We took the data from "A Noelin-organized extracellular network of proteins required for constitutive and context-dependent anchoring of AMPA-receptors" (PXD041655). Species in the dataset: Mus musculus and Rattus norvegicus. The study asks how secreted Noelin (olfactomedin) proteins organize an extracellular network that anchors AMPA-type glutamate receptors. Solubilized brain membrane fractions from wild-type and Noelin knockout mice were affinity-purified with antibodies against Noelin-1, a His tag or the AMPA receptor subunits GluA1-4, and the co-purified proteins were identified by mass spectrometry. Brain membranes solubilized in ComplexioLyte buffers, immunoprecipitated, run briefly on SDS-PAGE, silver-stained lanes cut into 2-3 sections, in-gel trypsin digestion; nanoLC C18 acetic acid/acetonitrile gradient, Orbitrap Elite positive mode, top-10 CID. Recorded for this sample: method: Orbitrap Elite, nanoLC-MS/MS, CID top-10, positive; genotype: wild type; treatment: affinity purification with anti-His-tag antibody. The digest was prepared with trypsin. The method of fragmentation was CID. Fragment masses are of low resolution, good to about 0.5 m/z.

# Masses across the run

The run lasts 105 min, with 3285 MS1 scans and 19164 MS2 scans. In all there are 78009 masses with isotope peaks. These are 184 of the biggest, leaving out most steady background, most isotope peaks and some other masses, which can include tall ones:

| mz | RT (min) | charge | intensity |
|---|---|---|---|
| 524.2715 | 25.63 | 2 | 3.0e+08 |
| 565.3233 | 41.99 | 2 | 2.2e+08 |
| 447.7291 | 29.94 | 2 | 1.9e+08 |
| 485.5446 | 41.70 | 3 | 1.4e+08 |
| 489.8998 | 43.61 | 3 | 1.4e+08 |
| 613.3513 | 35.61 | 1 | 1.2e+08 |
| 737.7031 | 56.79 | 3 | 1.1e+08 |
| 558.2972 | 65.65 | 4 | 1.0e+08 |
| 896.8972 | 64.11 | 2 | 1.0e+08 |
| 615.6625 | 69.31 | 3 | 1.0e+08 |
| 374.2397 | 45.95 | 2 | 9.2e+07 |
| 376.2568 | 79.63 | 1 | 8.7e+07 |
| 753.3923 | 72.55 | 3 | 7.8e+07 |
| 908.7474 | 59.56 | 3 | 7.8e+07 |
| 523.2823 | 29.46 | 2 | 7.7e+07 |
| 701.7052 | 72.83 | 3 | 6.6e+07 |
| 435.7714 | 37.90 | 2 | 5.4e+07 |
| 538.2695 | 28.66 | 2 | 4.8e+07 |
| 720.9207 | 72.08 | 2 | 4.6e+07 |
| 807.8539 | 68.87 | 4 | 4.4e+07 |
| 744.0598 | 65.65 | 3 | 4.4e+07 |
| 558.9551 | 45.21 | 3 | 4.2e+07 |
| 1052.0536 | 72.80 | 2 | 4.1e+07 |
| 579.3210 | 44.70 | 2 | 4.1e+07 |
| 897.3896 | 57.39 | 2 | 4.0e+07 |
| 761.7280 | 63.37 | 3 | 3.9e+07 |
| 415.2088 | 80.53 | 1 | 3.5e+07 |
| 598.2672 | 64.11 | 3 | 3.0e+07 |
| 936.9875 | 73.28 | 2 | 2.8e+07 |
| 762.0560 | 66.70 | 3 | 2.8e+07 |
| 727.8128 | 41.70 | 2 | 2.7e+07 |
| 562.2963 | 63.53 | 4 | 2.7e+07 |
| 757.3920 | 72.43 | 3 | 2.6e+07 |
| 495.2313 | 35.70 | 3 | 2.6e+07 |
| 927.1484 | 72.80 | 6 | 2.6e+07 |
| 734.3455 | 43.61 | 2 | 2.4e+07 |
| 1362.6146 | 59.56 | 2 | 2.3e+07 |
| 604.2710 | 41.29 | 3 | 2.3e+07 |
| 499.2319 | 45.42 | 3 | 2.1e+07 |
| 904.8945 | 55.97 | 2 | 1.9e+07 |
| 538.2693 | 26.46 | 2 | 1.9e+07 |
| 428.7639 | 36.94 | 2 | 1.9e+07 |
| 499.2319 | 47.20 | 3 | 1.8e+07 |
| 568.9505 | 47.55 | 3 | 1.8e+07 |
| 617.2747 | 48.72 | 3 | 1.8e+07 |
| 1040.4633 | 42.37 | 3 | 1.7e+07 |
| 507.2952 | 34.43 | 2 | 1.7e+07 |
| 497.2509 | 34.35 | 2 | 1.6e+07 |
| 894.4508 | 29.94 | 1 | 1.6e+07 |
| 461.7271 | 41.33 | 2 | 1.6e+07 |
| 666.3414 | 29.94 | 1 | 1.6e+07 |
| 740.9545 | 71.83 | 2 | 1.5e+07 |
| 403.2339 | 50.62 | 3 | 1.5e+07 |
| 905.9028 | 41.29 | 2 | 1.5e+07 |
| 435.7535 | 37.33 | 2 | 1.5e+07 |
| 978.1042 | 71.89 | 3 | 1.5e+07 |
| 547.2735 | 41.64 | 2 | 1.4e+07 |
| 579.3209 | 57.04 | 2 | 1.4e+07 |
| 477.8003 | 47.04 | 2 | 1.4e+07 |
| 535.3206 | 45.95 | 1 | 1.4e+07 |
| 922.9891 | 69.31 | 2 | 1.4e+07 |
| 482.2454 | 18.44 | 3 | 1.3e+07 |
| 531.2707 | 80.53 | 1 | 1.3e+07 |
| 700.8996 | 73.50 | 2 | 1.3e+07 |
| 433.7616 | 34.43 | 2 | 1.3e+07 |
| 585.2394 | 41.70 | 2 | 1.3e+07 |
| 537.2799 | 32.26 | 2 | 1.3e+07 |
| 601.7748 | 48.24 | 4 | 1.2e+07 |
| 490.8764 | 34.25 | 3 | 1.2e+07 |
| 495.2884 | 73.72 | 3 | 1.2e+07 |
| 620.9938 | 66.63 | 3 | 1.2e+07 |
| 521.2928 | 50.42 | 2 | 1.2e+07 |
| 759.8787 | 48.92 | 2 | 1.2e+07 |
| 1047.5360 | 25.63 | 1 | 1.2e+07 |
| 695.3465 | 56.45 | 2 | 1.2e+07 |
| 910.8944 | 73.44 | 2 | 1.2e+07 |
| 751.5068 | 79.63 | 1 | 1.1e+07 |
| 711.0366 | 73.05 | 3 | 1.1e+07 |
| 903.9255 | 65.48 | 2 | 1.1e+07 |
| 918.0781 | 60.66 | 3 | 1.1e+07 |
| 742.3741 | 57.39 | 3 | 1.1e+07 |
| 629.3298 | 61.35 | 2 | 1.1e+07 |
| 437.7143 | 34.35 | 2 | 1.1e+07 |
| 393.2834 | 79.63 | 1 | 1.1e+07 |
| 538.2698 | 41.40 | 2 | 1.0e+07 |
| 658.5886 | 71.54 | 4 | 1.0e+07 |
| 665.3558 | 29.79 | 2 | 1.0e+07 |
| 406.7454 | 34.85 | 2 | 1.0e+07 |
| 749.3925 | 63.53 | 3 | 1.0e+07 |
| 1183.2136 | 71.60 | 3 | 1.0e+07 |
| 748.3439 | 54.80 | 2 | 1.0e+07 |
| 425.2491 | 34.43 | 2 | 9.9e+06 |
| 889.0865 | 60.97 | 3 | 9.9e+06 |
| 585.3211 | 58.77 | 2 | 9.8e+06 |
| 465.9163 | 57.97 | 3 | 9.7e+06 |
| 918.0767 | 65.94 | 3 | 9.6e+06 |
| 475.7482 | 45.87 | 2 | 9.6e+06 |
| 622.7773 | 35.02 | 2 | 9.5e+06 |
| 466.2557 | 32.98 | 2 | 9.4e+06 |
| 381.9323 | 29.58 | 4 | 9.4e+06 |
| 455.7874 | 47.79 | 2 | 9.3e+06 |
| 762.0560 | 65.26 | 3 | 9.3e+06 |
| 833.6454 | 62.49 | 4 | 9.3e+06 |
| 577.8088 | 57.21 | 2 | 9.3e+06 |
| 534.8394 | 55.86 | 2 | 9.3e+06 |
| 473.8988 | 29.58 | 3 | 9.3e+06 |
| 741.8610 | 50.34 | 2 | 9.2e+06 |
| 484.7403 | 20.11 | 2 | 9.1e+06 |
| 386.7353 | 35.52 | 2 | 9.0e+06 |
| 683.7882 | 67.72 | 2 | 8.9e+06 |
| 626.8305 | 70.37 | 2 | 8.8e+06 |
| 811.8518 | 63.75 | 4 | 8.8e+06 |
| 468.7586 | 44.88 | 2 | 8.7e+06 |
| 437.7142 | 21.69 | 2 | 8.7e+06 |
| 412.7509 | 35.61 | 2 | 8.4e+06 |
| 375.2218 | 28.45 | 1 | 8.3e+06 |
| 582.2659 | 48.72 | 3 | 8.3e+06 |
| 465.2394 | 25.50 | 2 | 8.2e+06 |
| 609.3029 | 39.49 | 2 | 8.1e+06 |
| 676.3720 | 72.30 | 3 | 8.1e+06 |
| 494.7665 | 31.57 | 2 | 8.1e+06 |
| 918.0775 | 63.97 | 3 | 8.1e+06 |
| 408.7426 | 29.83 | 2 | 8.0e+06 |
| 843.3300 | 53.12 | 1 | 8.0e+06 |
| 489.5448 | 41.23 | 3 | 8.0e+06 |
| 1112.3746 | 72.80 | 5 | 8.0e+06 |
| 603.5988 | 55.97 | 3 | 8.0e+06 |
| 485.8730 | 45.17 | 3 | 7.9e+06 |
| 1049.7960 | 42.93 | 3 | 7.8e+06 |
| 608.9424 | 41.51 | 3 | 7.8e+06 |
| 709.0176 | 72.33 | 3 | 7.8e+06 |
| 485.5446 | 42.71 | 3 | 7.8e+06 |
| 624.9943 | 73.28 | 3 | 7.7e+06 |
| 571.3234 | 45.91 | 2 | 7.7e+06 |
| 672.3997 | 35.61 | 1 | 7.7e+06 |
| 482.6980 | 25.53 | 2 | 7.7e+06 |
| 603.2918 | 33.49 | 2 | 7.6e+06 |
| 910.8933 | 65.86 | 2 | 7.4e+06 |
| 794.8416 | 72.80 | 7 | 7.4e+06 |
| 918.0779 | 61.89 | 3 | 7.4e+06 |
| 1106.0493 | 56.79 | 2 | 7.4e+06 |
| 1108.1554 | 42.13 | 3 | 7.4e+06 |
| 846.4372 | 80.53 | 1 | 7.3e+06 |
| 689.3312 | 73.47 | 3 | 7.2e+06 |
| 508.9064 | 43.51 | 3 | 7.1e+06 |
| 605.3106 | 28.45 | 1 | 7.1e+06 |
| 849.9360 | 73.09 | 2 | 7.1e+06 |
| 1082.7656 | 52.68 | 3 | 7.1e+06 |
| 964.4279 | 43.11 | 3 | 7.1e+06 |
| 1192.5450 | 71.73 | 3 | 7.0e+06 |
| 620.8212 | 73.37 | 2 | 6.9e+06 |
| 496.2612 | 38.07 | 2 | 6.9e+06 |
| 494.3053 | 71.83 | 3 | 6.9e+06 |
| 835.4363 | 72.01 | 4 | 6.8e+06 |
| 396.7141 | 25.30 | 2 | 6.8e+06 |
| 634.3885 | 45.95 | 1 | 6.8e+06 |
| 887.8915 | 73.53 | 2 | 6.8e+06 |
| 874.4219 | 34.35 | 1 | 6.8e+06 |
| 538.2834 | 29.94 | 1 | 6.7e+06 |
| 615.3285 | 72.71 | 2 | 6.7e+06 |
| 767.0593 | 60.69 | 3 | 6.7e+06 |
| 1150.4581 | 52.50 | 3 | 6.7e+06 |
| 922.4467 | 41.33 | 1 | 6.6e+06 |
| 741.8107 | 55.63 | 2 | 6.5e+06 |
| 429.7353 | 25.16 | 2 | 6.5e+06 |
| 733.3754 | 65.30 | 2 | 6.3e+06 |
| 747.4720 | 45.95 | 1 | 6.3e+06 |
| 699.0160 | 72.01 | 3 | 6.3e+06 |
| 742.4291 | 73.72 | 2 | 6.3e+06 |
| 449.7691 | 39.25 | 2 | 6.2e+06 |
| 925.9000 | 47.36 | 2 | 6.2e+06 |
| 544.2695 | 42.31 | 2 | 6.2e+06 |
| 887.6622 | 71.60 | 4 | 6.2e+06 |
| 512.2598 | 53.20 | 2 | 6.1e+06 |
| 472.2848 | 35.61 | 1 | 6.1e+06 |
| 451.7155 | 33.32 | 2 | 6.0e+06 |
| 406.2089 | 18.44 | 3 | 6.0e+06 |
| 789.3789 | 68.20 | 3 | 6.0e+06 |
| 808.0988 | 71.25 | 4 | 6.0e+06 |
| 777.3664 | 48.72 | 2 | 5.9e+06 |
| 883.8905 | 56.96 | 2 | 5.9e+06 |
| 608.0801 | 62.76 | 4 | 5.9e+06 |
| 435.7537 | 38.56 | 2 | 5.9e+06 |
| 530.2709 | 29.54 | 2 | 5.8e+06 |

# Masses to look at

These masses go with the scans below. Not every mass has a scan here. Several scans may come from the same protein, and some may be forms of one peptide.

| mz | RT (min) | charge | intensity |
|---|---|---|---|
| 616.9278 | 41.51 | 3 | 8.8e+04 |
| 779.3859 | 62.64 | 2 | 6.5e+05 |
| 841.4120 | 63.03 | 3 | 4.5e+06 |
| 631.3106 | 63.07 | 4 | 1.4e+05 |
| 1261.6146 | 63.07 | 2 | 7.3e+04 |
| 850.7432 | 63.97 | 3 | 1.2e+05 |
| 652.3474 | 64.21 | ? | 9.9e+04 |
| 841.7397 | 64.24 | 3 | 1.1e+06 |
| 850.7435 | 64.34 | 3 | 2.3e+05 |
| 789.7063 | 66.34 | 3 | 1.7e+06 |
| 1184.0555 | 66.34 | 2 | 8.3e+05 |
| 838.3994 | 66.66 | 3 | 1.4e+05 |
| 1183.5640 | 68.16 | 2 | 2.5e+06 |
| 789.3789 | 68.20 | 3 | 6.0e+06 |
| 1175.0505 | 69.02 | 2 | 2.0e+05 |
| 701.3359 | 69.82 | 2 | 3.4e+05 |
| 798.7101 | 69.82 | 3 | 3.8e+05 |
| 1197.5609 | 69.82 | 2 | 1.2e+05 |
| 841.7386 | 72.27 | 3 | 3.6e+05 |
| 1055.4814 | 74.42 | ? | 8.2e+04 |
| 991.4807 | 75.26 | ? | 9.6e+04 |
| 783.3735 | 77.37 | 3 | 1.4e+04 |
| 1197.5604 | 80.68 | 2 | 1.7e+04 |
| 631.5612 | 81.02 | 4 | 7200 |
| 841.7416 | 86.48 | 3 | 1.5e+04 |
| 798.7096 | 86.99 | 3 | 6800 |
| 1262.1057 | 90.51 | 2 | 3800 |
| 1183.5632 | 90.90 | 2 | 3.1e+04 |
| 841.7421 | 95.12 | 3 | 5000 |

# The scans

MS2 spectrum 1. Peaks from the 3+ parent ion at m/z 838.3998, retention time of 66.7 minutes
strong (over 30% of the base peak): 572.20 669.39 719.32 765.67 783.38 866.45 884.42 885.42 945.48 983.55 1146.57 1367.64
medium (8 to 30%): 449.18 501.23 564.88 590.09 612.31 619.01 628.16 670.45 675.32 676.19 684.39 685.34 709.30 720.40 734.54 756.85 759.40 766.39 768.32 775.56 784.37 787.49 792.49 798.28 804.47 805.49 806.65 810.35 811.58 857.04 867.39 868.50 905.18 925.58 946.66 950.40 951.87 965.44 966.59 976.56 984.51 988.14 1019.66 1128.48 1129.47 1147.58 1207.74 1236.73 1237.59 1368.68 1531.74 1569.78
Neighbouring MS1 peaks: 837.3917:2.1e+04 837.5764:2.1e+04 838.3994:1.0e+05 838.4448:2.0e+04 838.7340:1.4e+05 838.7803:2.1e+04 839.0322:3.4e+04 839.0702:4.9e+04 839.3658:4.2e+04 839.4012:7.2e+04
Interpreted peaks: 449.18 [y5], 612.31 [y6], 669.39 [y7], 783.38 [y8], 884.42 [y9], 983.55 [y10], 1146.57 [y11], 709.30 [y14++], 501.23 [b5], 572.20 [b6], 719.32 [b7], 945.48 [b9], 1367.64 [b13], 684.39 [b13++], 765.67 [b14++], 965.44 [y10-H2O], 619.01 [b12-H2O++], 675.32 [b13-H2O++], 756.85 [b14-H2O++], 857.04 [b16-H2O++], 804.47 [a8], 670.45 [y7 13C], 720.40 [b7 13C], 784.37 [y8 13C], 885.42 [y9 13C], 946.66 [b9 13C], 966.59 [y10-H2O 13C], 984.51 [y10 13C], 1147.58 [y11 13C], 1368.68 [b13 13C]
First choice: RSAGEAFIIC(triox)GTLYVTNGYSGGTK 90%

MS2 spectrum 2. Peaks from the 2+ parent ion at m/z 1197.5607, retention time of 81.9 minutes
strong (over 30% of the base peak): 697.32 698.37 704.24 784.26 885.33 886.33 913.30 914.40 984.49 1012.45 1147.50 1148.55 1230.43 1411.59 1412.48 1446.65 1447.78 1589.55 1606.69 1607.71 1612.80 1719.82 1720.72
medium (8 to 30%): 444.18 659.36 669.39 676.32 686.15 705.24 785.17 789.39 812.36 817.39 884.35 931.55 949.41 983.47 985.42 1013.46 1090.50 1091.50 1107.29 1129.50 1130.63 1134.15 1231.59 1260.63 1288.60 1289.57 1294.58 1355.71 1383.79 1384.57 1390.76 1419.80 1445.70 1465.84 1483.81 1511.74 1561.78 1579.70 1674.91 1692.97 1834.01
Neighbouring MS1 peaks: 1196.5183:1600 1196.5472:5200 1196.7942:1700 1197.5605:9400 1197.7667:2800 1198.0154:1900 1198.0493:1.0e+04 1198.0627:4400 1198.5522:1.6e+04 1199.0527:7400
Interpreted peaks: 669.39 [y7], 884.35 [y9], 983.47 [y10], 1445.70 [y14], 676.32 [b7], 789.39 [b8], 949.41 [b9], 1411.59 [b13], 1129.50 [y11-NH3], 931.55 [b9-H2O]
First choice: SAGEAFIIC(cam)GT(fo)LYVTNGYSGGTK 25% / (fo)-SAGEAFIIC(cam)GTLYVTNGYSGGTK 10%
The doubt is over which residue is modified.

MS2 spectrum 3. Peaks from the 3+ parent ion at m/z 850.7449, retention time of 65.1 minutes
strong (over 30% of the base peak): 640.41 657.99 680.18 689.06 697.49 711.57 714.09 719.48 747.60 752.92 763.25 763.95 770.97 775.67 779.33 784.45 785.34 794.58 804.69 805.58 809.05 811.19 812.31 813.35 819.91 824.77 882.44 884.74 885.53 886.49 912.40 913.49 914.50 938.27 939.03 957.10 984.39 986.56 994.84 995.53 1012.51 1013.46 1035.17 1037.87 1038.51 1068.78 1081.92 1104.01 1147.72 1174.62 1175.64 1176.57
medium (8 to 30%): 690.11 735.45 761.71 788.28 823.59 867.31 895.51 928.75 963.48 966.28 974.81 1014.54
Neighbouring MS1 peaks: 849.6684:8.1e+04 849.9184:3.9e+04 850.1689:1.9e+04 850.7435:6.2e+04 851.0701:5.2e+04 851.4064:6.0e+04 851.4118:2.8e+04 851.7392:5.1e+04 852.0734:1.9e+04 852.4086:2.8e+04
Interpreted peaks: 640.41 [y6], 697.49 [y7], 912.40 [y9], 1174.62 [y11], 719.48 [b7], 689.06 [b13++], 1037.87 [b19++], 895.51 [y9-NH3], 761.71 [b14-H2O++]
First choice: RSAGEAFIIC(cam)GTLYVTNGYS(fo)GGTK 25% / RSAGEAFIIC(cam)GTLYVTNGYSGGT(fo)K 15%
The doubt is over which residue is modified.

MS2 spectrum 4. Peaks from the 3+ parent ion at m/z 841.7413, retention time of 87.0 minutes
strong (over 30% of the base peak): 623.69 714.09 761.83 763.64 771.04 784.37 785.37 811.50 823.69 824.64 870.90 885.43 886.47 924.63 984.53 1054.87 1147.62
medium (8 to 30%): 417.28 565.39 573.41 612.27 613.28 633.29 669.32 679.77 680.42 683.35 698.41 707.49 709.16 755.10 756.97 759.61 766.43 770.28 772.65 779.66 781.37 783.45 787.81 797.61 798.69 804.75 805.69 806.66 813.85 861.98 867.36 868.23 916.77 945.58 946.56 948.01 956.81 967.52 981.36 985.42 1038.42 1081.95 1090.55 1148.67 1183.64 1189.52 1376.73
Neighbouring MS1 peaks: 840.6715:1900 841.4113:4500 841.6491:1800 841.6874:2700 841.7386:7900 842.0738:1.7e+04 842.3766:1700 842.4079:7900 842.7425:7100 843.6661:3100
Compared with scan 1, this peptide measures about 10.02 Da heavier. Recurring here: that scan's b9, y6 and y7. Shifted by that mass, divided by the ion's charge: scan 1's b14++ to 770.28.
Interpreted peaks: 612.27 [y6], 669.32 [y7], 784.37 [y8], 885.43 [y9], 984.53 [y10], 1147.62 [y11], 945.58 [b9], 1376.73 [b13], 770.28 [b14++], 870.90 [b16++], 956.81 [b18++], 1038.42 [b19++], 1081.95 [b20++], 1189.52 [b23++], 766.43 [y8-H2O], 867.36 [y9-H2O], 967.52 [y10-NH3 or y18-H2O++], 785.37 [y8 13C], 886.47 [y9 13C], 985.42 [y10 13C], 1148.67 [y11 13C]
First choice: RSAGEAFIIC(cam)GTLYVTN(deam)GYSGGTK 90%

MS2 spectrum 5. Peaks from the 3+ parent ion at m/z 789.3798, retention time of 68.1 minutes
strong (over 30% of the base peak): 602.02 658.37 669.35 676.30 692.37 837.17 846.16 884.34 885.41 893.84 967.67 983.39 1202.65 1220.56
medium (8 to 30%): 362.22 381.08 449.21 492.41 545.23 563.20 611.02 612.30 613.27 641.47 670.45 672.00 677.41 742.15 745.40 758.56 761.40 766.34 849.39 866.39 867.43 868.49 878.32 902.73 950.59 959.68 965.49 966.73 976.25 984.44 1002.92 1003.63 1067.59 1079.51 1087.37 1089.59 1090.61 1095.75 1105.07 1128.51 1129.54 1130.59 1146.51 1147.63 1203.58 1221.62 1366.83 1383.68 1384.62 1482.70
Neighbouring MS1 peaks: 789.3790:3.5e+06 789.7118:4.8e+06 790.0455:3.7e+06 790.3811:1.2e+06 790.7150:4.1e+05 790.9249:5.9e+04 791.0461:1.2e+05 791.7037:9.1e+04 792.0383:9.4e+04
Against scan 1, this peptide measures about 147.06 Da lighter. Recurring here: scan 1's y5, y6, y7, y9, y10 and y11. Shifted by that mass, divided by the ion's charge: scan 1's b13 to 1220.56 (b12 here), b13++ to 611.02 (b12++ here), b14++ to 692.37 (b13++ here).
Interpreted peaks: 362.22 [y4], 449.21 [y5], 612.30 [y6], 669.35 [y7], 884.34 [y9], 983.39 [y10], 492.41 [y10++], 1146.51 [y11], 846.16 [y16++], 902.73 [y17++], 976.25 [y18++], 563.20 [b6], 676.30 [b7], 1220.56 [b12], 611.02 [b12++], 1383.68 [b13], 692.37 [b13++], 1482.70 [b14], 742.15 [b14++], 849.39 [b16++], 959.68 [b18++], 766.34 [y8-NH3], 866.39 [y9-H2O], 1128.51 [y11-H2O], 672.00 [y13-H2O++], 658.37 [b7-H2O], 602.02 [b12-H2O++], 950.59 [b18-H2O++], 761.40 [a8], 545.23 [b6-H2O or b11-H2O++], 613.27 [y6 13C], 670.45 [y7 13C], 677.41 [b7 13C], 984.44 [y10 13C], 1129.54 [y11-H2O 13C], 1147.63 [y11 13C], 1221.62 [b12 13C], 1384.62 [b13 13C]
First choice: SAGEAFIIC(cam)GTLYVTNGYSGGTK 90%

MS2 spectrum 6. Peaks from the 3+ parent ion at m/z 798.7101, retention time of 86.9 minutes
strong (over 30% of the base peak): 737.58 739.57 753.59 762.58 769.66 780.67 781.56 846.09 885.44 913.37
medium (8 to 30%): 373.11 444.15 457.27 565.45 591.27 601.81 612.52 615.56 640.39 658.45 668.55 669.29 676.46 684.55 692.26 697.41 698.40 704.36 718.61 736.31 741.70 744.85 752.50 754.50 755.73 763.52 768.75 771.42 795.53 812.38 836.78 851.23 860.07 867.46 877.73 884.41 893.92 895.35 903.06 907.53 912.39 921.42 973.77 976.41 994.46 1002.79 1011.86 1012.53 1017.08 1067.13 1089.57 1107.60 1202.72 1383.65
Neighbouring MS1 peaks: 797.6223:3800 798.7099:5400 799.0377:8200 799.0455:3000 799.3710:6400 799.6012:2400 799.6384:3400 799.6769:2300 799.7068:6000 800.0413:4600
Interpreted peaks: none
First choice: unassigned

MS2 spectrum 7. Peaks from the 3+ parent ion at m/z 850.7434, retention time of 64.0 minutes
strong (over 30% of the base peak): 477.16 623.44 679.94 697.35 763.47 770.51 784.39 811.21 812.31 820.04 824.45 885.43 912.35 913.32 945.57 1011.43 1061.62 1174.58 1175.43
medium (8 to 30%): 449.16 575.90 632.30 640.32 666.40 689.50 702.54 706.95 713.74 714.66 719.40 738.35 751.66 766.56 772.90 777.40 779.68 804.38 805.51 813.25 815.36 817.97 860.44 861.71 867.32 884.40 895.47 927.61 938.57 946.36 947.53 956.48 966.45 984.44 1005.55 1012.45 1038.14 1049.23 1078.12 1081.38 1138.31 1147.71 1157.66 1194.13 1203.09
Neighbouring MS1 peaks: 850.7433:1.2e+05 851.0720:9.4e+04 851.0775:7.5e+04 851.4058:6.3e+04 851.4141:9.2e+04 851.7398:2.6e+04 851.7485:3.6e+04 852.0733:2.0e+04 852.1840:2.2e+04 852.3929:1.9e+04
Interpreted peaks: 477.16 [y5], 640.32 [y6], 697.35 [y7], 811.21 [y8], 912.35 [y9], 1011.43 [y10], 1174.58 [y11], 719.40 [b7], 945.57 [b9], 632.30 [b12++], 770.51 [b14++], 820.04 [b15++], 1138.31 [b22++], 815.36 [b8-NH3], 927.61 [b17++ or b9-H2O], 812.31 [y8 13C], 913.32 [y9 13C], 1012.45 [y10 13C], 1175.43 [y11 13C]
First choice: RSAGEAFIIC(cam)GTLYVTNGYSGGT(fo)K 45% / RSAGEAFIIC(cam)GTLYVTNGYS(fo)GGTK 40%
The doubt is over which residue is modified.

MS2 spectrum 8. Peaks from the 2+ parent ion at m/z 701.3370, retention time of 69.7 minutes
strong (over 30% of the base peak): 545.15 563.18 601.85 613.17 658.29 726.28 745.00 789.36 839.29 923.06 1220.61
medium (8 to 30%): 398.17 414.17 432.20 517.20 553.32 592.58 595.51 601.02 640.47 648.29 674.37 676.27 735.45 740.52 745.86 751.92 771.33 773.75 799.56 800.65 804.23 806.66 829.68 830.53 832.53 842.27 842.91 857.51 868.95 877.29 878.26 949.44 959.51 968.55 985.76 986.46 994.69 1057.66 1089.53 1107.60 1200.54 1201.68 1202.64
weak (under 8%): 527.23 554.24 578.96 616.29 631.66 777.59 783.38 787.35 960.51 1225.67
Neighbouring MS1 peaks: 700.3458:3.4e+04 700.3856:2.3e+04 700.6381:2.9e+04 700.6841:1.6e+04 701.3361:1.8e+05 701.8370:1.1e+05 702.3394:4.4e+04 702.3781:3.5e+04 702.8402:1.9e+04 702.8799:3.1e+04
Relative to scan 5, this peptide measures about 964.46 Da lighter. The peaks in common include scan 5's b6, b7 and b12.
Interpreted peaks: 613.17 [y5], 726.28 [y6], 839.29 [y7], 986.46 [y8], 563.18 [b6], 676.27 [b7], 789.36 [b8], 949.44 [b9], 1107.60 [b11], 1220.61 [b12], 1225.67 [y11-H2O], 398.17 [b5-H2O], 545.15 [b6-H2O], 658.29 [b7-H2O], 771.33 [b8-H2O], 1089.53 [b11-H2O], 648.29 [a7]
First choice: SAGEAFIIC(cam)GTLY 99%

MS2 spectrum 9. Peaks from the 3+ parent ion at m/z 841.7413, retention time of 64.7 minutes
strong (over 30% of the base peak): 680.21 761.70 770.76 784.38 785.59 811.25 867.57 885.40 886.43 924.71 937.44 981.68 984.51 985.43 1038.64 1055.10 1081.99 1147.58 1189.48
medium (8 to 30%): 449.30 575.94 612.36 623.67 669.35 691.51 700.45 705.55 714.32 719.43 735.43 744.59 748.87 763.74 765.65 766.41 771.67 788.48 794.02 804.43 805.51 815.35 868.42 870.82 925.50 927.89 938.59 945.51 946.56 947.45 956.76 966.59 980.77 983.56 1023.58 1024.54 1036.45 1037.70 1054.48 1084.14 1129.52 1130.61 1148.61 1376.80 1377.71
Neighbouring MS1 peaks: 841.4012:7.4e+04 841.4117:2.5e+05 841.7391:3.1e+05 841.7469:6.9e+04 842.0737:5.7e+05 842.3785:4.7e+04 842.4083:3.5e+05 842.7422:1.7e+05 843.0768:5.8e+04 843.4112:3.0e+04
Interpreted peaks: 449.30 [y5], 612.36 [y6], 669.35 [y7], 784.38 [y8], 885.40 [y9], 984.51 [y10], 1147.58 [y11], 719.43 [b7], 945.51 [b9], 1376.80 [b13], 770.76 [b14++], 870.82 [b16++], 927.89 [b17++], 956.76 [b18++], 1081.99 [b20++], 1189.48 [b23++], 766.41 [y8-H2O], 804.43 [a8], 1129.52 [y11-H2O or b22-H2O++], 886.43 [y9 13C], 985.43 [y10 13C], 1148.61 [y11 13C], 1377.71 [b13 13C]
First choice: RSAGEAFIIC(cam)GTLYVTN(deam)GYSGGTK 40%

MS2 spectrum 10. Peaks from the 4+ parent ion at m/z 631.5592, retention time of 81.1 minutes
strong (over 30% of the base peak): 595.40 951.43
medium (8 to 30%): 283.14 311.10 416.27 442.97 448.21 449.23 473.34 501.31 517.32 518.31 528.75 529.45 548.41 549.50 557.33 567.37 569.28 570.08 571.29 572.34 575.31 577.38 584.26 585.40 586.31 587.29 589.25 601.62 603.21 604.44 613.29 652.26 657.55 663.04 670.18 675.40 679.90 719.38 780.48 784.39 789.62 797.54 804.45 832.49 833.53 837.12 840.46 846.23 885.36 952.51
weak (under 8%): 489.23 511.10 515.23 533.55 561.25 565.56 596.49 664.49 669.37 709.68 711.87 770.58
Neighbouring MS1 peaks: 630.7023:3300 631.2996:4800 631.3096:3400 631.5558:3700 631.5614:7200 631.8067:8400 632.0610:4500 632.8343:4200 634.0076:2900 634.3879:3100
The same neutral mass as scan 4, in a different charge state, but 6 min earlier. Recurring here: scan 4's b14++, y7, y8 and y9.
Interpreted peaks: 669.37 [y7], 784.39 [y8], 885.36 [y9], 709.68 [y14++], 501.31 [b5], 572.34 [b6], 719.38 [b7], 832.49 [b8], 770.58 [b14++], 595.40 [y6-NH3], 652.26 [y7-NH3], 473.34 [b9++ or a5], 596.49 [y6-NH3 13C]
First choice: RSAGEAFIIC(cam)GTLYVTN(deam)GYSGGTK 70%

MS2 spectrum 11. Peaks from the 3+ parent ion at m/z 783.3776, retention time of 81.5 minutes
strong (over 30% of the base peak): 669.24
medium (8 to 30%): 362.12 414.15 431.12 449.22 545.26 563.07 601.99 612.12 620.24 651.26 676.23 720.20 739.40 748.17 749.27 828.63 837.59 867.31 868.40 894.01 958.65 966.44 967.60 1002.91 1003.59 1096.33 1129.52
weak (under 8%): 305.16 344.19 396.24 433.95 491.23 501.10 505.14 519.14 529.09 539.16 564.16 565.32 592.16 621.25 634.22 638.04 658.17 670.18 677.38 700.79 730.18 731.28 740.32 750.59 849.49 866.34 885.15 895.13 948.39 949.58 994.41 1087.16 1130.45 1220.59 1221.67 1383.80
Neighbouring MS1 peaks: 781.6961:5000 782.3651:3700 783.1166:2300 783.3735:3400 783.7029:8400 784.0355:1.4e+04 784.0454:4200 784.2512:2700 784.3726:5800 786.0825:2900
Compared with scan 5, the neutral mass is about 18.01 Da lighter. Shared peaks include that scan's b6, b7, b12, y4, y5, y6 and y7. Shifted by that mass: that scan's y9 to 866.34.
Interpreted peaks: 305.16 [y3], 362.12 [y4], 449.22 [y5], 612.12 [y6], 669.24 [y7], 866.34 [y9], 1002.91 [y19++], 563.07 [b6], 676.23 [b7], 1220.59 [b12], 344.19 [y4-H2O], 431.12 [y5-H2O], 651.26 [y7-H2O], 948.39 [y10-NH3], 658.17 [b7-H2O], 601.99 [b12-H2O++], 545.26 [b6-H2O or b11-H2O++], 564.16 [b6 13C], 670.18 [y7 13C], 677.38 [b7 13C], 1221.67 [b12 13C]
First choice: SAGEAFIIC(cam)GTLYVT(-h2o)NGYSGGTK 55% / SAGEAFIIC(cam)GTLYVTNGYS(-h2o)GGTK 15% / SAGEAFIIC(cam)GTLYVTNGYSGGT(-h2o)K 5%
The doubt is over which residue is modified.

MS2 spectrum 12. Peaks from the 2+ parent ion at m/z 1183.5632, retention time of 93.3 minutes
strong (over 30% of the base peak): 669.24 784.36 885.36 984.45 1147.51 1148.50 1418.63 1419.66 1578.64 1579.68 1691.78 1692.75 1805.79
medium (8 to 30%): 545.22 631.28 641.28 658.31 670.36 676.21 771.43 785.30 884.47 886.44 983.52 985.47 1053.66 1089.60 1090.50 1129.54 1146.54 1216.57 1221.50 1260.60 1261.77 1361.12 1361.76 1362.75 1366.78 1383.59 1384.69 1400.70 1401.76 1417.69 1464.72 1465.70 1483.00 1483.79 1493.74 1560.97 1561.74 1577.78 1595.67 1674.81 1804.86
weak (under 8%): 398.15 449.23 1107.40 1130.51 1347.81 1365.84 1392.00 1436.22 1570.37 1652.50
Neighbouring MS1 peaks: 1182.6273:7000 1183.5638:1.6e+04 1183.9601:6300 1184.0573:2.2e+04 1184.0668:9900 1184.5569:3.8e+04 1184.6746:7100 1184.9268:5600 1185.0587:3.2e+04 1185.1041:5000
Same neutral mass as scan 5, in a different charge state, but 25 min later. Recurring here: scan 5's b7, b13, b14, y5, y7, y9, y10 and y11.
Interpreted peaks: 449.23 [y5], 669.24 [y7], 884.47 [y9], 983.52 [y10], 1146.54 [y11], 1417.69 [y14], 1577.78 [y15], 676.21 [b7], 1107.40 [b11], 1383.59 [b13], 1483.00 [b14], 1129.54 [y11-NH3], 1400.70 [y14-NH3], 398.15 [b5-H2O], 545.22 [b6-H2O], 658.31 [b7-H2O], 771.43 [b8-H2O], 1089.60 [b11-H2O], 1365.84 [b13-H2O], 1464.72 [b14-H2O], 670.36 [y7 13C], 1090.50 [b11-H2O 13C], 1130.51 [y11-NH3 13C], 1401.76 [y14-NH3 13C], 1465.70 [b14-H2O 13C]
First choice: SAGEAFIIC(cam)GTLYVTNGYSGGTK 90%

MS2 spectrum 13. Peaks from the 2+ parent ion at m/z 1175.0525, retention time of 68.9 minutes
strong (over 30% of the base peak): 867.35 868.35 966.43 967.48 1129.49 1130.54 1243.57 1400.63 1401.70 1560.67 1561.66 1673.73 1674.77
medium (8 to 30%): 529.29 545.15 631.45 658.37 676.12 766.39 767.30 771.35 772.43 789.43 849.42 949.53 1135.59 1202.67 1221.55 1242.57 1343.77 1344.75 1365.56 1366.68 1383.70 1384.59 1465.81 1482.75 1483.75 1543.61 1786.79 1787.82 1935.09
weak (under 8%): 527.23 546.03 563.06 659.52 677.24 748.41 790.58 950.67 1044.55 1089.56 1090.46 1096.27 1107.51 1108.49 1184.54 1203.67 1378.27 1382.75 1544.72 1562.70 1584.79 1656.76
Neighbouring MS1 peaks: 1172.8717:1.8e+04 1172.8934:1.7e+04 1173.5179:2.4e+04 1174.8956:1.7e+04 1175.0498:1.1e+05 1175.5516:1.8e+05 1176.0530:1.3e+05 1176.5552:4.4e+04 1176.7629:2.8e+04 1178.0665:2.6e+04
Interpreted peaks: none
First choice: unidentified

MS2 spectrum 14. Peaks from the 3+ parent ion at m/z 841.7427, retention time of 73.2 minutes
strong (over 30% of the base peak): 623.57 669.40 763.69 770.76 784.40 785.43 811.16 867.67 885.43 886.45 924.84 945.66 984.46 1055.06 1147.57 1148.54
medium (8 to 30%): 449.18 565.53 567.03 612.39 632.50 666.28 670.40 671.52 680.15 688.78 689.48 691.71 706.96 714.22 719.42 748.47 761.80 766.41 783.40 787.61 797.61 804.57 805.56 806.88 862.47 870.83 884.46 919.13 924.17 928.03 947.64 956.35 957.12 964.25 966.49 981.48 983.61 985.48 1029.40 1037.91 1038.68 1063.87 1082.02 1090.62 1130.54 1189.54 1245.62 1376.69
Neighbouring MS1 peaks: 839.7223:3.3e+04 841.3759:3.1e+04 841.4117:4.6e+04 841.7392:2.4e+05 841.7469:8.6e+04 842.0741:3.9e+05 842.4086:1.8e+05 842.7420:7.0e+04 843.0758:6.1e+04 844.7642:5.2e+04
The same precursor as scan 4, but 14 min earlier. Recurring here: that scan's b14++, b16++, y6, y7, y8, y9, y10 and y11.
Interpreted peaks: 449.18 [y5], 612.39 [y6], 669.40 [y7], 784.40 [y8], 885.43 [y9], 984.46 [y10], 1147.57 [y11], 719.42 [b7], 945.66 [b9], 632.50 [b12++], 1376.69 [b13], 770.76 [b14++], 870.83 [b16++], 928.03 [b17++], 766.41 [y8-H2O], 966.49 [y10-H2O], 1130.54 [y11-NH3], 1245.62 [b12-H2O], 623.57 [b12-H2O++], 811.16 [b15-H2O++], 919.13 [b17-H2O++], 947.64 [b18-H2O++], 670.40 [y7 13C], 785.43 [y8 13C], 886.45 [y9 13C], 985.48 [y10 13C], 1148.54 [y11 13C]
First choice: RSAGEAFIIC(cam)GTLYVTN(deam)GYSGGTK 85%

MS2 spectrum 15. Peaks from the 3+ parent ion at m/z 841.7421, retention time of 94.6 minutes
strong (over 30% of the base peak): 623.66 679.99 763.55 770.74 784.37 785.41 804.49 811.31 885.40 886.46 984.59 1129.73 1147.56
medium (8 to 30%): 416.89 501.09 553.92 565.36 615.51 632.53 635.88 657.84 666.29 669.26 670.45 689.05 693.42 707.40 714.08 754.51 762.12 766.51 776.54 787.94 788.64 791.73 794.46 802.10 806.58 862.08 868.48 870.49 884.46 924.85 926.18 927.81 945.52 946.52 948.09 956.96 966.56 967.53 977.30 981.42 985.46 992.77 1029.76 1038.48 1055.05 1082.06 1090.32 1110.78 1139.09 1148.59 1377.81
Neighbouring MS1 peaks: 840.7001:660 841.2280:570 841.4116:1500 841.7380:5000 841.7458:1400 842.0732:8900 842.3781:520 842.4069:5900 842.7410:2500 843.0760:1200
The same precursor as scan 14, but 21 min later. Recurring here: scan 14's b12++, b14++, b16++, y7, y8, y9, y10 and y11.
Interpreted peaks: 669.26 [y7], 784.37 [y8], 885.40 [y9], 984.59 [y10], 1147.56 [y11], 416.89 [b8++], 945.52 [b9], 632.53 [b12++], 689.05 [b13++], 770.74 [b14++], 870.49 [b16++], 956.96 [b18++], 1038.48 [b19++], 679.99 [b13-H2O++], 1129.73 [b22-H2O++], 804.49 [a8], 967.53 [y18-H2O++ or y10-NH3], 785.41 [y8 13C], 886.46 [y9 13C], 985.46 [y10 13C], 1148.59 [y11 13C]
First choice: RSAGEAFIIC(cam)GTLYVTN(deam)GYSGGTK 85%

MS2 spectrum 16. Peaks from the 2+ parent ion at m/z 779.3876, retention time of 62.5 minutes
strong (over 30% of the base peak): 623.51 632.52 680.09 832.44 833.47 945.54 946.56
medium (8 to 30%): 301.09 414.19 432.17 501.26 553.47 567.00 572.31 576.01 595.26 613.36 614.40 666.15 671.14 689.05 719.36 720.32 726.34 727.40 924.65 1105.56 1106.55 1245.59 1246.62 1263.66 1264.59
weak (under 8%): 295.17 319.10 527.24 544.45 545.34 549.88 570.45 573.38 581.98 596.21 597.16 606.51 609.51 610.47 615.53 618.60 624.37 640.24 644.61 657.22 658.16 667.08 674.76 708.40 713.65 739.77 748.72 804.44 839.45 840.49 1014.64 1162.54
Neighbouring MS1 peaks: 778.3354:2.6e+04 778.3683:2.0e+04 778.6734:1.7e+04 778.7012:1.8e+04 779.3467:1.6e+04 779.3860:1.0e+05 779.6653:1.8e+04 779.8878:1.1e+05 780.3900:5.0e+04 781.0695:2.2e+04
Against scan 8, this peptide measures about 156.10 Da heavier. The peaks in common include scan 8's y5, y6 and y7. Shifted by that mass: scan 8's b6 to 719.36 (b7 here), b7 to 832.44 (b8 here), b8 to 945.54 (b9 here), b9 to 1105.56 (b10 here), b11 to 1263.66 (b12 here).
Interpreted peaks: 295.17 [y2], 613.36 [y5], 726.34 [y6], 839.45 [y7], 501.26 [b5], 572.31 [b6], 719.36 [b7], 832.44 [b8], 945.54 [b9], 1105.56 [b10], 553.47 [b10++], 1162.54 [b11], 1263.66 [b12], 632.52 [b12++], 689.05 [b13++], 595.26 [y5-H2O], 708.40 [y6-H2O], 1245.59 [b12-H2O], 623.51 [b12-H2O++], 804.44 [a8], 573.38 [b6 13C], 720.32 [b7 13C], 727.40 [y6 13C], 833.47 [b8 13C], 946.56 [b9 13C], 1106.55 [b10 13C], 1264.59 [b12 13C]
First choice: RSAGEAFIIC(cam)GTLY 99%

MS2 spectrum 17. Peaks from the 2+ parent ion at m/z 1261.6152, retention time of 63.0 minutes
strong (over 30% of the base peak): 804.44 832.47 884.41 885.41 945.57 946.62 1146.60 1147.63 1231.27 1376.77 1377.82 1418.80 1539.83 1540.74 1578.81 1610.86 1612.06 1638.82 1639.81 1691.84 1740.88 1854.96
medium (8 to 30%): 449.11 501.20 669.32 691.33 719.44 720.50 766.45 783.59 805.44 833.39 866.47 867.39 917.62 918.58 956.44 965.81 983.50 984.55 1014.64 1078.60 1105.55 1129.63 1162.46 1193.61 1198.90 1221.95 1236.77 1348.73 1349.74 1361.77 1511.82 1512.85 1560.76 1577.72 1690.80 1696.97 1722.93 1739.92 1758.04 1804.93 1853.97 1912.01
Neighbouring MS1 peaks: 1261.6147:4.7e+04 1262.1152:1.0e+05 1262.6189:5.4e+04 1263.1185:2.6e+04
Relative to scan 4, the neutral mass is about 0.99 Da lighter. The peaks in common include that scan's b9, b13 and y7.
Interpreted peaks: 669.32 [y7], 783.59 [y8], 884.41 [y9], 983.50 [y10], 1146.60 [y11], 1577.72 [y15], 1690.80 [y16], 501.20 [b5], 719.44 [b7], 832.47 [b8], 945.57 [b9], 1105.55 [b10], 1162.46 [b11], 1376.77 [b13], 1539.83 [b14], 1638.82 [b15], 1739.92 [b16], 1853.97 [b17], 766.45 [y8-NH3], 866.47 [y9-H2O], 867.39 [y9-NH3], 1560.76 [y15-NH3], 1722.93 [b16-NH3], 691.33 [a7], 804.44 [a8], 917.62 [a9], 1348.73 [a13], 1511.82 [a14], 833.39 [b8 13C], 946.62 [b9 13C], 984.55 [y10 13C], 1377.82 [b13 13C]
First choice: RSAGEAFIIC(cam)GTLYVTNGYSGGTK 99%

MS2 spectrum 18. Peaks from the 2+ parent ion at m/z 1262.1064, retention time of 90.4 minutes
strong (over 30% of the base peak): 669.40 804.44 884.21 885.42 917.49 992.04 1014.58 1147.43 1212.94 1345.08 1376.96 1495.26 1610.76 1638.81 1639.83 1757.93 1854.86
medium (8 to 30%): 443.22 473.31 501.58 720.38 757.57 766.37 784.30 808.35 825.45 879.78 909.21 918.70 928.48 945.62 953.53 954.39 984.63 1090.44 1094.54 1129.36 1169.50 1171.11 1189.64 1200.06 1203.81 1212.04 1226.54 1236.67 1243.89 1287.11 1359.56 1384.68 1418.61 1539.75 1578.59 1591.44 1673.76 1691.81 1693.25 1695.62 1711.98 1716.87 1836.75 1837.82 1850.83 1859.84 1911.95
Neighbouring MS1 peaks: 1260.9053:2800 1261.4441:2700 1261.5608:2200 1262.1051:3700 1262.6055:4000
Same neutral mass as scan 4, in a different charge state, but 3 min later. Shared peaks include that scan's b9, b13, y7, y8, y9, y10 and y11.
Interpreted peaks: 669.40 [y7], 784.30 [y8], 885.42 [y9], 984.63 [y10], 1147.43 [y11], 1418.61 [y14], 1578.59 [y15], 1691.81 [y16], 945.62 [b9], 1376.96 [b13], 1539.75 [b14], 1638.81 [b15], 1854.86 [b17], 1911.95 [b18], 766.37 [y8-H2O], 1673.76 [y16-H2O], 928.48 [b9-NH3], 1359.56 [b13-NH3], 1837.82 [b17-NH3], 473.31 [a5], 804.44 [a8], 917.49 [a9]
First choice: RSAGEAFIIC(cam)GTLYVTN(deam)GYSGGTK 90%

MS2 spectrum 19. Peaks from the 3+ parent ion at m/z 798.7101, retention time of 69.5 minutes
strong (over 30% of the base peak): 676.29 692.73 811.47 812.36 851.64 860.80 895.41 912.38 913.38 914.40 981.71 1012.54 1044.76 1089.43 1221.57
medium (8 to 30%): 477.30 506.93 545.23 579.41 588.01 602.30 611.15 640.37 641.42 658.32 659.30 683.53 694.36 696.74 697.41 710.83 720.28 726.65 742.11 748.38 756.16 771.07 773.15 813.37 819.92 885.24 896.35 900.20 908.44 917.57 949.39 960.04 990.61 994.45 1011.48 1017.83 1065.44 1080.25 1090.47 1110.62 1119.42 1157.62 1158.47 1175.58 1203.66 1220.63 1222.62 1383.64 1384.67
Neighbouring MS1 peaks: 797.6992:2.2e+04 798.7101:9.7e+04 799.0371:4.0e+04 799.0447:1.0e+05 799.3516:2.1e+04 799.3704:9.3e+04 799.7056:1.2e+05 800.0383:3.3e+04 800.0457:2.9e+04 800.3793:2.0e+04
Compared with scan 5, this peptide measures about 27.99 Da heavier. Recurring here: that scan's b7, b12, b12++, b13, b13++ and b14++. Shifted by that mass: scan 5's y5 to 477.30, y6 to 640.37, y7 to 697.41, y9 to 912.38, y10 to 1011.48.
Interpreted peaks: 477.30 [y5], 640.37 [y6], 697.41 [y7], 811.47 [y8], 912.38 [y9], 1011.48 [y10], 588.01 [y11++], 676.29 [b7], 949.39 [b9], 1220.63 [b12], 611.15 [b12++], 1383.64 [b13], 692.73 [b13++], 742.11 [b14++], 994.45 [y10-NH3], 658.32 [b7-H2O], 683.53 [b13-H2O++], 545.23 [b6-H2O or b11-H2O++]
First choice: SAGEAFIIC(cam)GTLYVTNGYS(fo)GGTK 55% / SAGEAFIIC(cam)GTLYVTNGYSGGT(fo)K 35%
The doubt is over which residue is modified.

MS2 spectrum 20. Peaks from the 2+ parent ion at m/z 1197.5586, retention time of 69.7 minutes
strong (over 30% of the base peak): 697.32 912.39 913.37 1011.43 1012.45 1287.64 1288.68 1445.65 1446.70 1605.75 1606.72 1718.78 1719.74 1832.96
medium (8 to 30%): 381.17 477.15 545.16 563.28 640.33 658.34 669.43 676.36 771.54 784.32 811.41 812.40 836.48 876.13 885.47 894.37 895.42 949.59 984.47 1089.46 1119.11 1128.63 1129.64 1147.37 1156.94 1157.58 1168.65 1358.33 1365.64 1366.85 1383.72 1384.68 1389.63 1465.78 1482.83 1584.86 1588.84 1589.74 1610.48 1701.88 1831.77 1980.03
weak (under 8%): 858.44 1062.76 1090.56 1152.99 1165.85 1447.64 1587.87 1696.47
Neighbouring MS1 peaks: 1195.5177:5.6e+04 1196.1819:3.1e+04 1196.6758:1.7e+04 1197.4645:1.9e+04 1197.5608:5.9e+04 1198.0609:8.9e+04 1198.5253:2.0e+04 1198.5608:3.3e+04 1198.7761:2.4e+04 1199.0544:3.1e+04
Against scan 5, the neutral mass is about 27.99 Da heavier. The peaks in common include scan 5's b6, b7, b13 and b14. Moved by the same mass: that scan's y5 to 477.15, y6 to 640.33, y7 to 697.32, y9 to 912.39, y10 to 1011.43.
Interpreted peaks: 477.15 [y5], 640.33 [y6], 697.32 [y7], 811.41 [y8], 912.39 [y9], 1011.43 [y10], 1287.64 [y12], 1445.65 [y14], 1605.75 [y15], 1718.78 [y16], 1831.77 [y17], 563.28 [b6], 676.36 [b7], 949.59 [b9], 1383.72 [b13], 1482.83 [b14], 894.37 [y9-H2O], 895.42 [y9-NH3], 1157.58 [y11-NH3], 1587.87 [y15-H2O], 1701.88 [y16-NH3], 545.16 [b6-H2O], 658.34 [b7-H2O], 771.54 [b8-H2O], 1089.46 [b11-H2O], 1365.64 [b13-H2O], 913.37 [y9 13C], 1090.56 [b11-H2O 13C], 1288.68 [y12 13C]
First choice: SAGEAFIIC(cam)GTLYVTNGYS(fo)GGTK 55% / SAGEAFIIC(cam)GTLYVTNGYSGGT(fo)K 30%
The doubt is over which residue is modified.

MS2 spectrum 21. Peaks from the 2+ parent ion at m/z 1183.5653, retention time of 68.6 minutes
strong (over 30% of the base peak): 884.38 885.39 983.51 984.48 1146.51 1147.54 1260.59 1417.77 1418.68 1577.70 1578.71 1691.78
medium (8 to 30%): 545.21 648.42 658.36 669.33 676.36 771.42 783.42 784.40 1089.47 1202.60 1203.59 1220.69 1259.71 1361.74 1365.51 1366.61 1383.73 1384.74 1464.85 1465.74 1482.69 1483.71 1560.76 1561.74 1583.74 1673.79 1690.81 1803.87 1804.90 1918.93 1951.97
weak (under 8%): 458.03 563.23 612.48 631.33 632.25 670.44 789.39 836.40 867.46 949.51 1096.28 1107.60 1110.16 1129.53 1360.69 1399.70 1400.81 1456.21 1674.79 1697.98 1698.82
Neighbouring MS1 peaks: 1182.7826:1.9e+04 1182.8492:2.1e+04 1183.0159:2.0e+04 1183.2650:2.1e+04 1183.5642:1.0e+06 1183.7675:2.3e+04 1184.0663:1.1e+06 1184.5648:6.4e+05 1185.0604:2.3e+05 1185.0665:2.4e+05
The same neutral mass as scan 5, in a different charge state and at about the same time. Recurring here: scan 5's b12, b13, b14, y6, y7, y9, y10 and y11.
Interpreted peaks: 612.48 [y6], 669.33 [y7], 783.42 [y8], 884.38 [y9], 983.51 [y10], 1146.51 [y11], 1259.71 [y12], 1360.69 [y13], 1417.77 [y14], 1577.70 [y15], 1690.81 [y16], 1803.87 [y17], 563.23 [b6], 676.36 [b7], 789.39 [b8], 949.51 [b9], 1107.60 [b11], 1220.69 [b12], 1383.73 [b13], 1482.69 [b14], 1583.74 [b15], 1697.98 [b16], 867.46 [y9-NH3], 1129.53 [y11-NH3], 1399.70 [y14-H2O], 1400.81 [y14-NH3], 1560.76 [y15-NH3], 1673.79 [y16-NH3], 545.21 [b6-H2O], 658.36 [b7-H2O], 771.42 [b8-H2O], 1089.47 [b11-H2O], 1202.60 [b12-H2O], 1203.59 [b12-NH3], 1464.85 [b14-H2O], 648.42 [a7], 670.44 [y7 13C], 1384.74 [b13 13C], 1465.74 [b14-H2O 13C], 1561.74 [y15-NH3 13C], 1674.79 [y16-NH3 13C], 1698.82 [b16 13C]
First choice: SAGEAFIIC(cam)GTLYVTNGYSGGTK 99%

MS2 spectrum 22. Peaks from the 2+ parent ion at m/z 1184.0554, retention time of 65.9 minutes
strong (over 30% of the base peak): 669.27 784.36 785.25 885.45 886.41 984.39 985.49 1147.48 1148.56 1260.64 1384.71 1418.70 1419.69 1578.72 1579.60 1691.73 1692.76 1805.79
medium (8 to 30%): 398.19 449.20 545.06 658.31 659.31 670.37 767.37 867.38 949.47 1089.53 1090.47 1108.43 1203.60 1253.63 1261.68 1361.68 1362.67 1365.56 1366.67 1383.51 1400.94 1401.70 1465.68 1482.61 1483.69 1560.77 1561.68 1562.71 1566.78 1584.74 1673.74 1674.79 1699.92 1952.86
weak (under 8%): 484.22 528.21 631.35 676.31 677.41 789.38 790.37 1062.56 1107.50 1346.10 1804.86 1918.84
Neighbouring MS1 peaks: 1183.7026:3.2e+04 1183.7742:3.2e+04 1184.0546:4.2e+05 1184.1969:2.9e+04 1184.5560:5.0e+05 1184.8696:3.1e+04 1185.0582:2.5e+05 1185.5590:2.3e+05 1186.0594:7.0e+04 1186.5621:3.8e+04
Relative to scan 5, this peptide measures about 0.98 Da heavier. Recurring here: that scan's b7, b13, b14, y5 and y7.
Interpreted peaks: 449.20 [y5], 669.27 [y7], 784.36 [y8], 885.45 [y9], 984.39 [y10], 1147.48 [y11], 1260.64 [y12], 1361.68 [y13], 1418.70 [y14], 1578.72 [y15], 1691.73 [y16], 1804.86 [y17], 676.31 [b7], 789.38 [b8], 949.47 [b9], 1107.50 [b11], 1383.51 [b13], 1482.61 [b14], 1918.84 [b18], 767.37 [y8-NH3], 867.38 [y9-H2O], 1560.77 [y15-H2O], 1561.68 [y15-NH3], 1673.74 [y16-H2O], 1674.79 [y16-NH3], 398.19 [b5-H2O], 658.31 [b7-H2O], 1089.53 [b11-H2O], 1365.56 [b13-H2O], 659.31 [b7-H2O 13C], 670.37 [y7 13C], 785.25 [y8 13C], 886.41 [y9 13C], 1090.47 [b11-H2O 13C], 1261.68 [y12 13C], 1562.71 [y15-NH3 13C]
First choice: SAGEAFIIC(cam)GTLYVTN(deam)GYSGGTK 95%

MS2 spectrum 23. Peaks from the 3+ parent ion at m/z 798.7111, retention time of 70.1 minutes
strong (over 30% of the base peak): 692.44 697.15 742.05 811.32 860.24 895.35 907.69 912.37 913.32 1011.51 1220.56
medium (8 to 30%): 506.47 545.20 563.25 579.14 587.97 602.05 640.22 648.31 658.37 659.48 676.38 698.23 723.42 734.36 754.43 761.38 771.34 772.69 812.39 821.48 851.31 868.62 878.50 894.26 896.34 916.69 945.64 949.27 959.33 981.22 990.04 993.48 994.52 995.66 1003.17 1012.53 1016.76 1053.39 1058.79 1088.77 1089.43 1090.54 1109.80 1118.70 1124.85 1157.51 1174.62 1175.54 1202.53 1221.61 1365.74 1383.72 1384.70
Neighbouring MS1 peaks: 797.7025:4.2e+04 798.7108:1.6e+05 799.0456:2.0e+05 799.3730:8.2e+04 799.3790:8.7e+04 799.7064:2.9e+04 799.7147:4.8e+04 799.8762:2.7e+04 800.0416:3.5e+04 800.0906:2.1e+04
Compared with scan 5, the neutral mass is about 27.99 Da heavier. Recurring here: scan 5's b6, b7, b12, b13, b13++ and b14++. Shifted by that mass: that scan's y6 to 640.22, y7 to 697.15, y9 to 912.37, y10 to 1011.51, y11 to 1174.62.
Interpreted peaks: 640.22 [y6], 697.15 [y7], 811.32 [y8], 912.37 [y9], 1011.51 [y10], 1174.62 [y11], 587.97 [y11++], 723.42 [y14++], 860.24 [y16++], 916.69 [y17++], 990.04 [y18++], 1118.70 [y21++], 563.25 [b6], 676.38 [b7], 949.27 [b9], 1220.56 [b12], 1383.72 [b13], 692.44 [b13++], 742.05 [b14++], 1124.85 [b22++], 895.35 [y9-NH3], 993.48 [y10-H2O], 658.37 [b7-H2O], 771.34 [b8-H2O], 545.20 [b6-H2O or b11-H2O++], 659.48 [b7-H2O 13C], 698.23 [y7 13C], 812.39 [y8 13C], 896.34 [y9-NH3 13C], 913.32 [y9 13C], 1012.53 [y10 13C], 1175.54 [y11 13C], 1221.61 [b12 13C], 1384.70 [b13 13C]
First choice: SAGEAFIIC(cam)GTLYVTNGYS(fo)GGTK 50% / SAGEAFIIC(cam)GTLYVTNGYSGGT(fo)K 35%
The doubt is over which residue is modified.

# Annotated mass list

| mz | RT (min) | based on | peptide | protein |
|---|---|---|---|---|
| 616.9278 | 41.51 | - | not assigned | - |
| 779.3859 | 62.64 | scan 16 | RSAGEAFIIC(cam)GTLY | Olfm1 |
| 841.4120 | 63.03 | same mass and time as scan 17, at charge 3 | RSAGEAFIIC(cam)GTLYVTNGYSGGTK | Olfm1 |
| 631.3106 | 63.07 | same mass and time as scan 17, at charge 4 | RSAGEAFIIC(cam)GTLYVTNGYSGGTK | Olfm1 |
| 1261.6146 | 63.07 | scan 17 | RSAGEAFIIC(cam)GTLYVTNGYSGGTK | Olfm1 |
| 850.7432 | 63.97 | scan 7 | RSAGEAFIIC(cam)GTLYVTNGYSGGT(fo)K (site uncertain) | Olfm1 |
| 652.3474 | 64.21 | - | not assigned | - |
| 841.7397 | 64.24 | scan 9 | RSAGEAFIIC(cam)GTLYVTN(deam)GYSGGTK (only a guess) | Olfm1, if the peptide is right |
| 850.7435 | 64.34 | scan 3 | RSAGEAFIIC(cam)GTLYVTNGYS(fo)GGTK (only a guess) | Olfm1, if the peptide is right |
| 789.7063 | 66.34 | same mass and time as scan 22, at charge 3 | SAGEAFIIC(cam)GTLYVTN(deam)GYSGGTK | Olfm1 |
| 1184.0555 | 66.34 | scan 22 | SAGEAFIIC(cam)GTLYVTN(deam)GYSGGTK | Olfm1 |
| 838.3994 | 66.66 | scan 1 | RSAGEAFIIC(triox)GTLYVTNGYSGGTK | Olfm1 |
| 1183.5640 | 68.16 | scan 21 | SAGEAFIIC(cam)GTLYVTNGYSGGTK | Olfm1 |
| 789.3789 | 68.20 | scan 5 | SAGEAFIIC(cam)GTLYVTNGYSGGTK | Olfm1 |
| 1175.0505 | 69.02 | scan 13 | not assigned | - |
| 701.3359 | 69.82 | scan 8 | SAGEAFIIC(cam)GTLY | Olfm1 |
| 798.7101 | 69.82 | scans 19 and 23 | SAGEAFIIC(cam)GTLYVTNGYS(fo)GGTK (site uncertain) | Olfm1 |
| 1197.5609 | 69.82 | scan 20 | SAGEAFIIC(cam)GTLYVTNGYS(fo)GGTK (site uncertain) | Olfm1 |
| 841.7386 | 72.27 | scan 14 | RSAGEAFIIC(cam)GTLYVTN(deam)GYSGGTK | Olfm1 |
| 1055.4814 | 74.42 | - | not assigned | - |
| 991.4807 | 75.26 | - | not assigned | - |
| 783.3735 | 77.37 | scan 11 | SAGEAFIIC(cam)GTLYVT(-h2o)NGYSGGTK (uncertain) | Olfm1, if the peptide is right |
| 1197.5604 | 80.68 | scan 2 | SAGEAFIIC(cam)GT(fo)LYVTNGYSGGTK (only a guess) | Olfm1, if the peptide is right |
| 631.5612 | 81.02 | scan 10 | RSAGEAFIIC(cam)GTLYVTN(deam)GYSGGTK (uncertain) | Olfm1, if the peptide is right |
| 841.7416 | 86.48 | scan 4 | RSAGEAFIIC(cam)GTLYVTN(deam)GYSGGTK | Olfm1 |
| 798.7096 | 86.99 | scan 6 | not assigned | - |
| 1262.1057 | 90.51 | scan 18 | RSAGEAFIIC(cam)GTLYVTN(deam)GYSGGTK | Olfm1 |
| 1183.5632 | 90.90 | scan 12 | SAGEAFIIC(cam)GTLYVTNGYSGGTK | Olfm1 |
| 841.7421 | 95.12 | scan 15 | RSAGEAFIIC(cam)GTLYVTN(deam)GYSGGTK | Olfm1 |

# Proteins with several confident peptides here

- Scans 1, 4, 5, 7, 8, 12, 14, 15, 16, 17, 18, 19, 20, 21, 22 and 23: 4 peptides of Noelin (Olfm1, O88998). These scans cover residues 400-423 of its 485 residues. Scans 2, 3, 9, 10 and 11 may belong here too.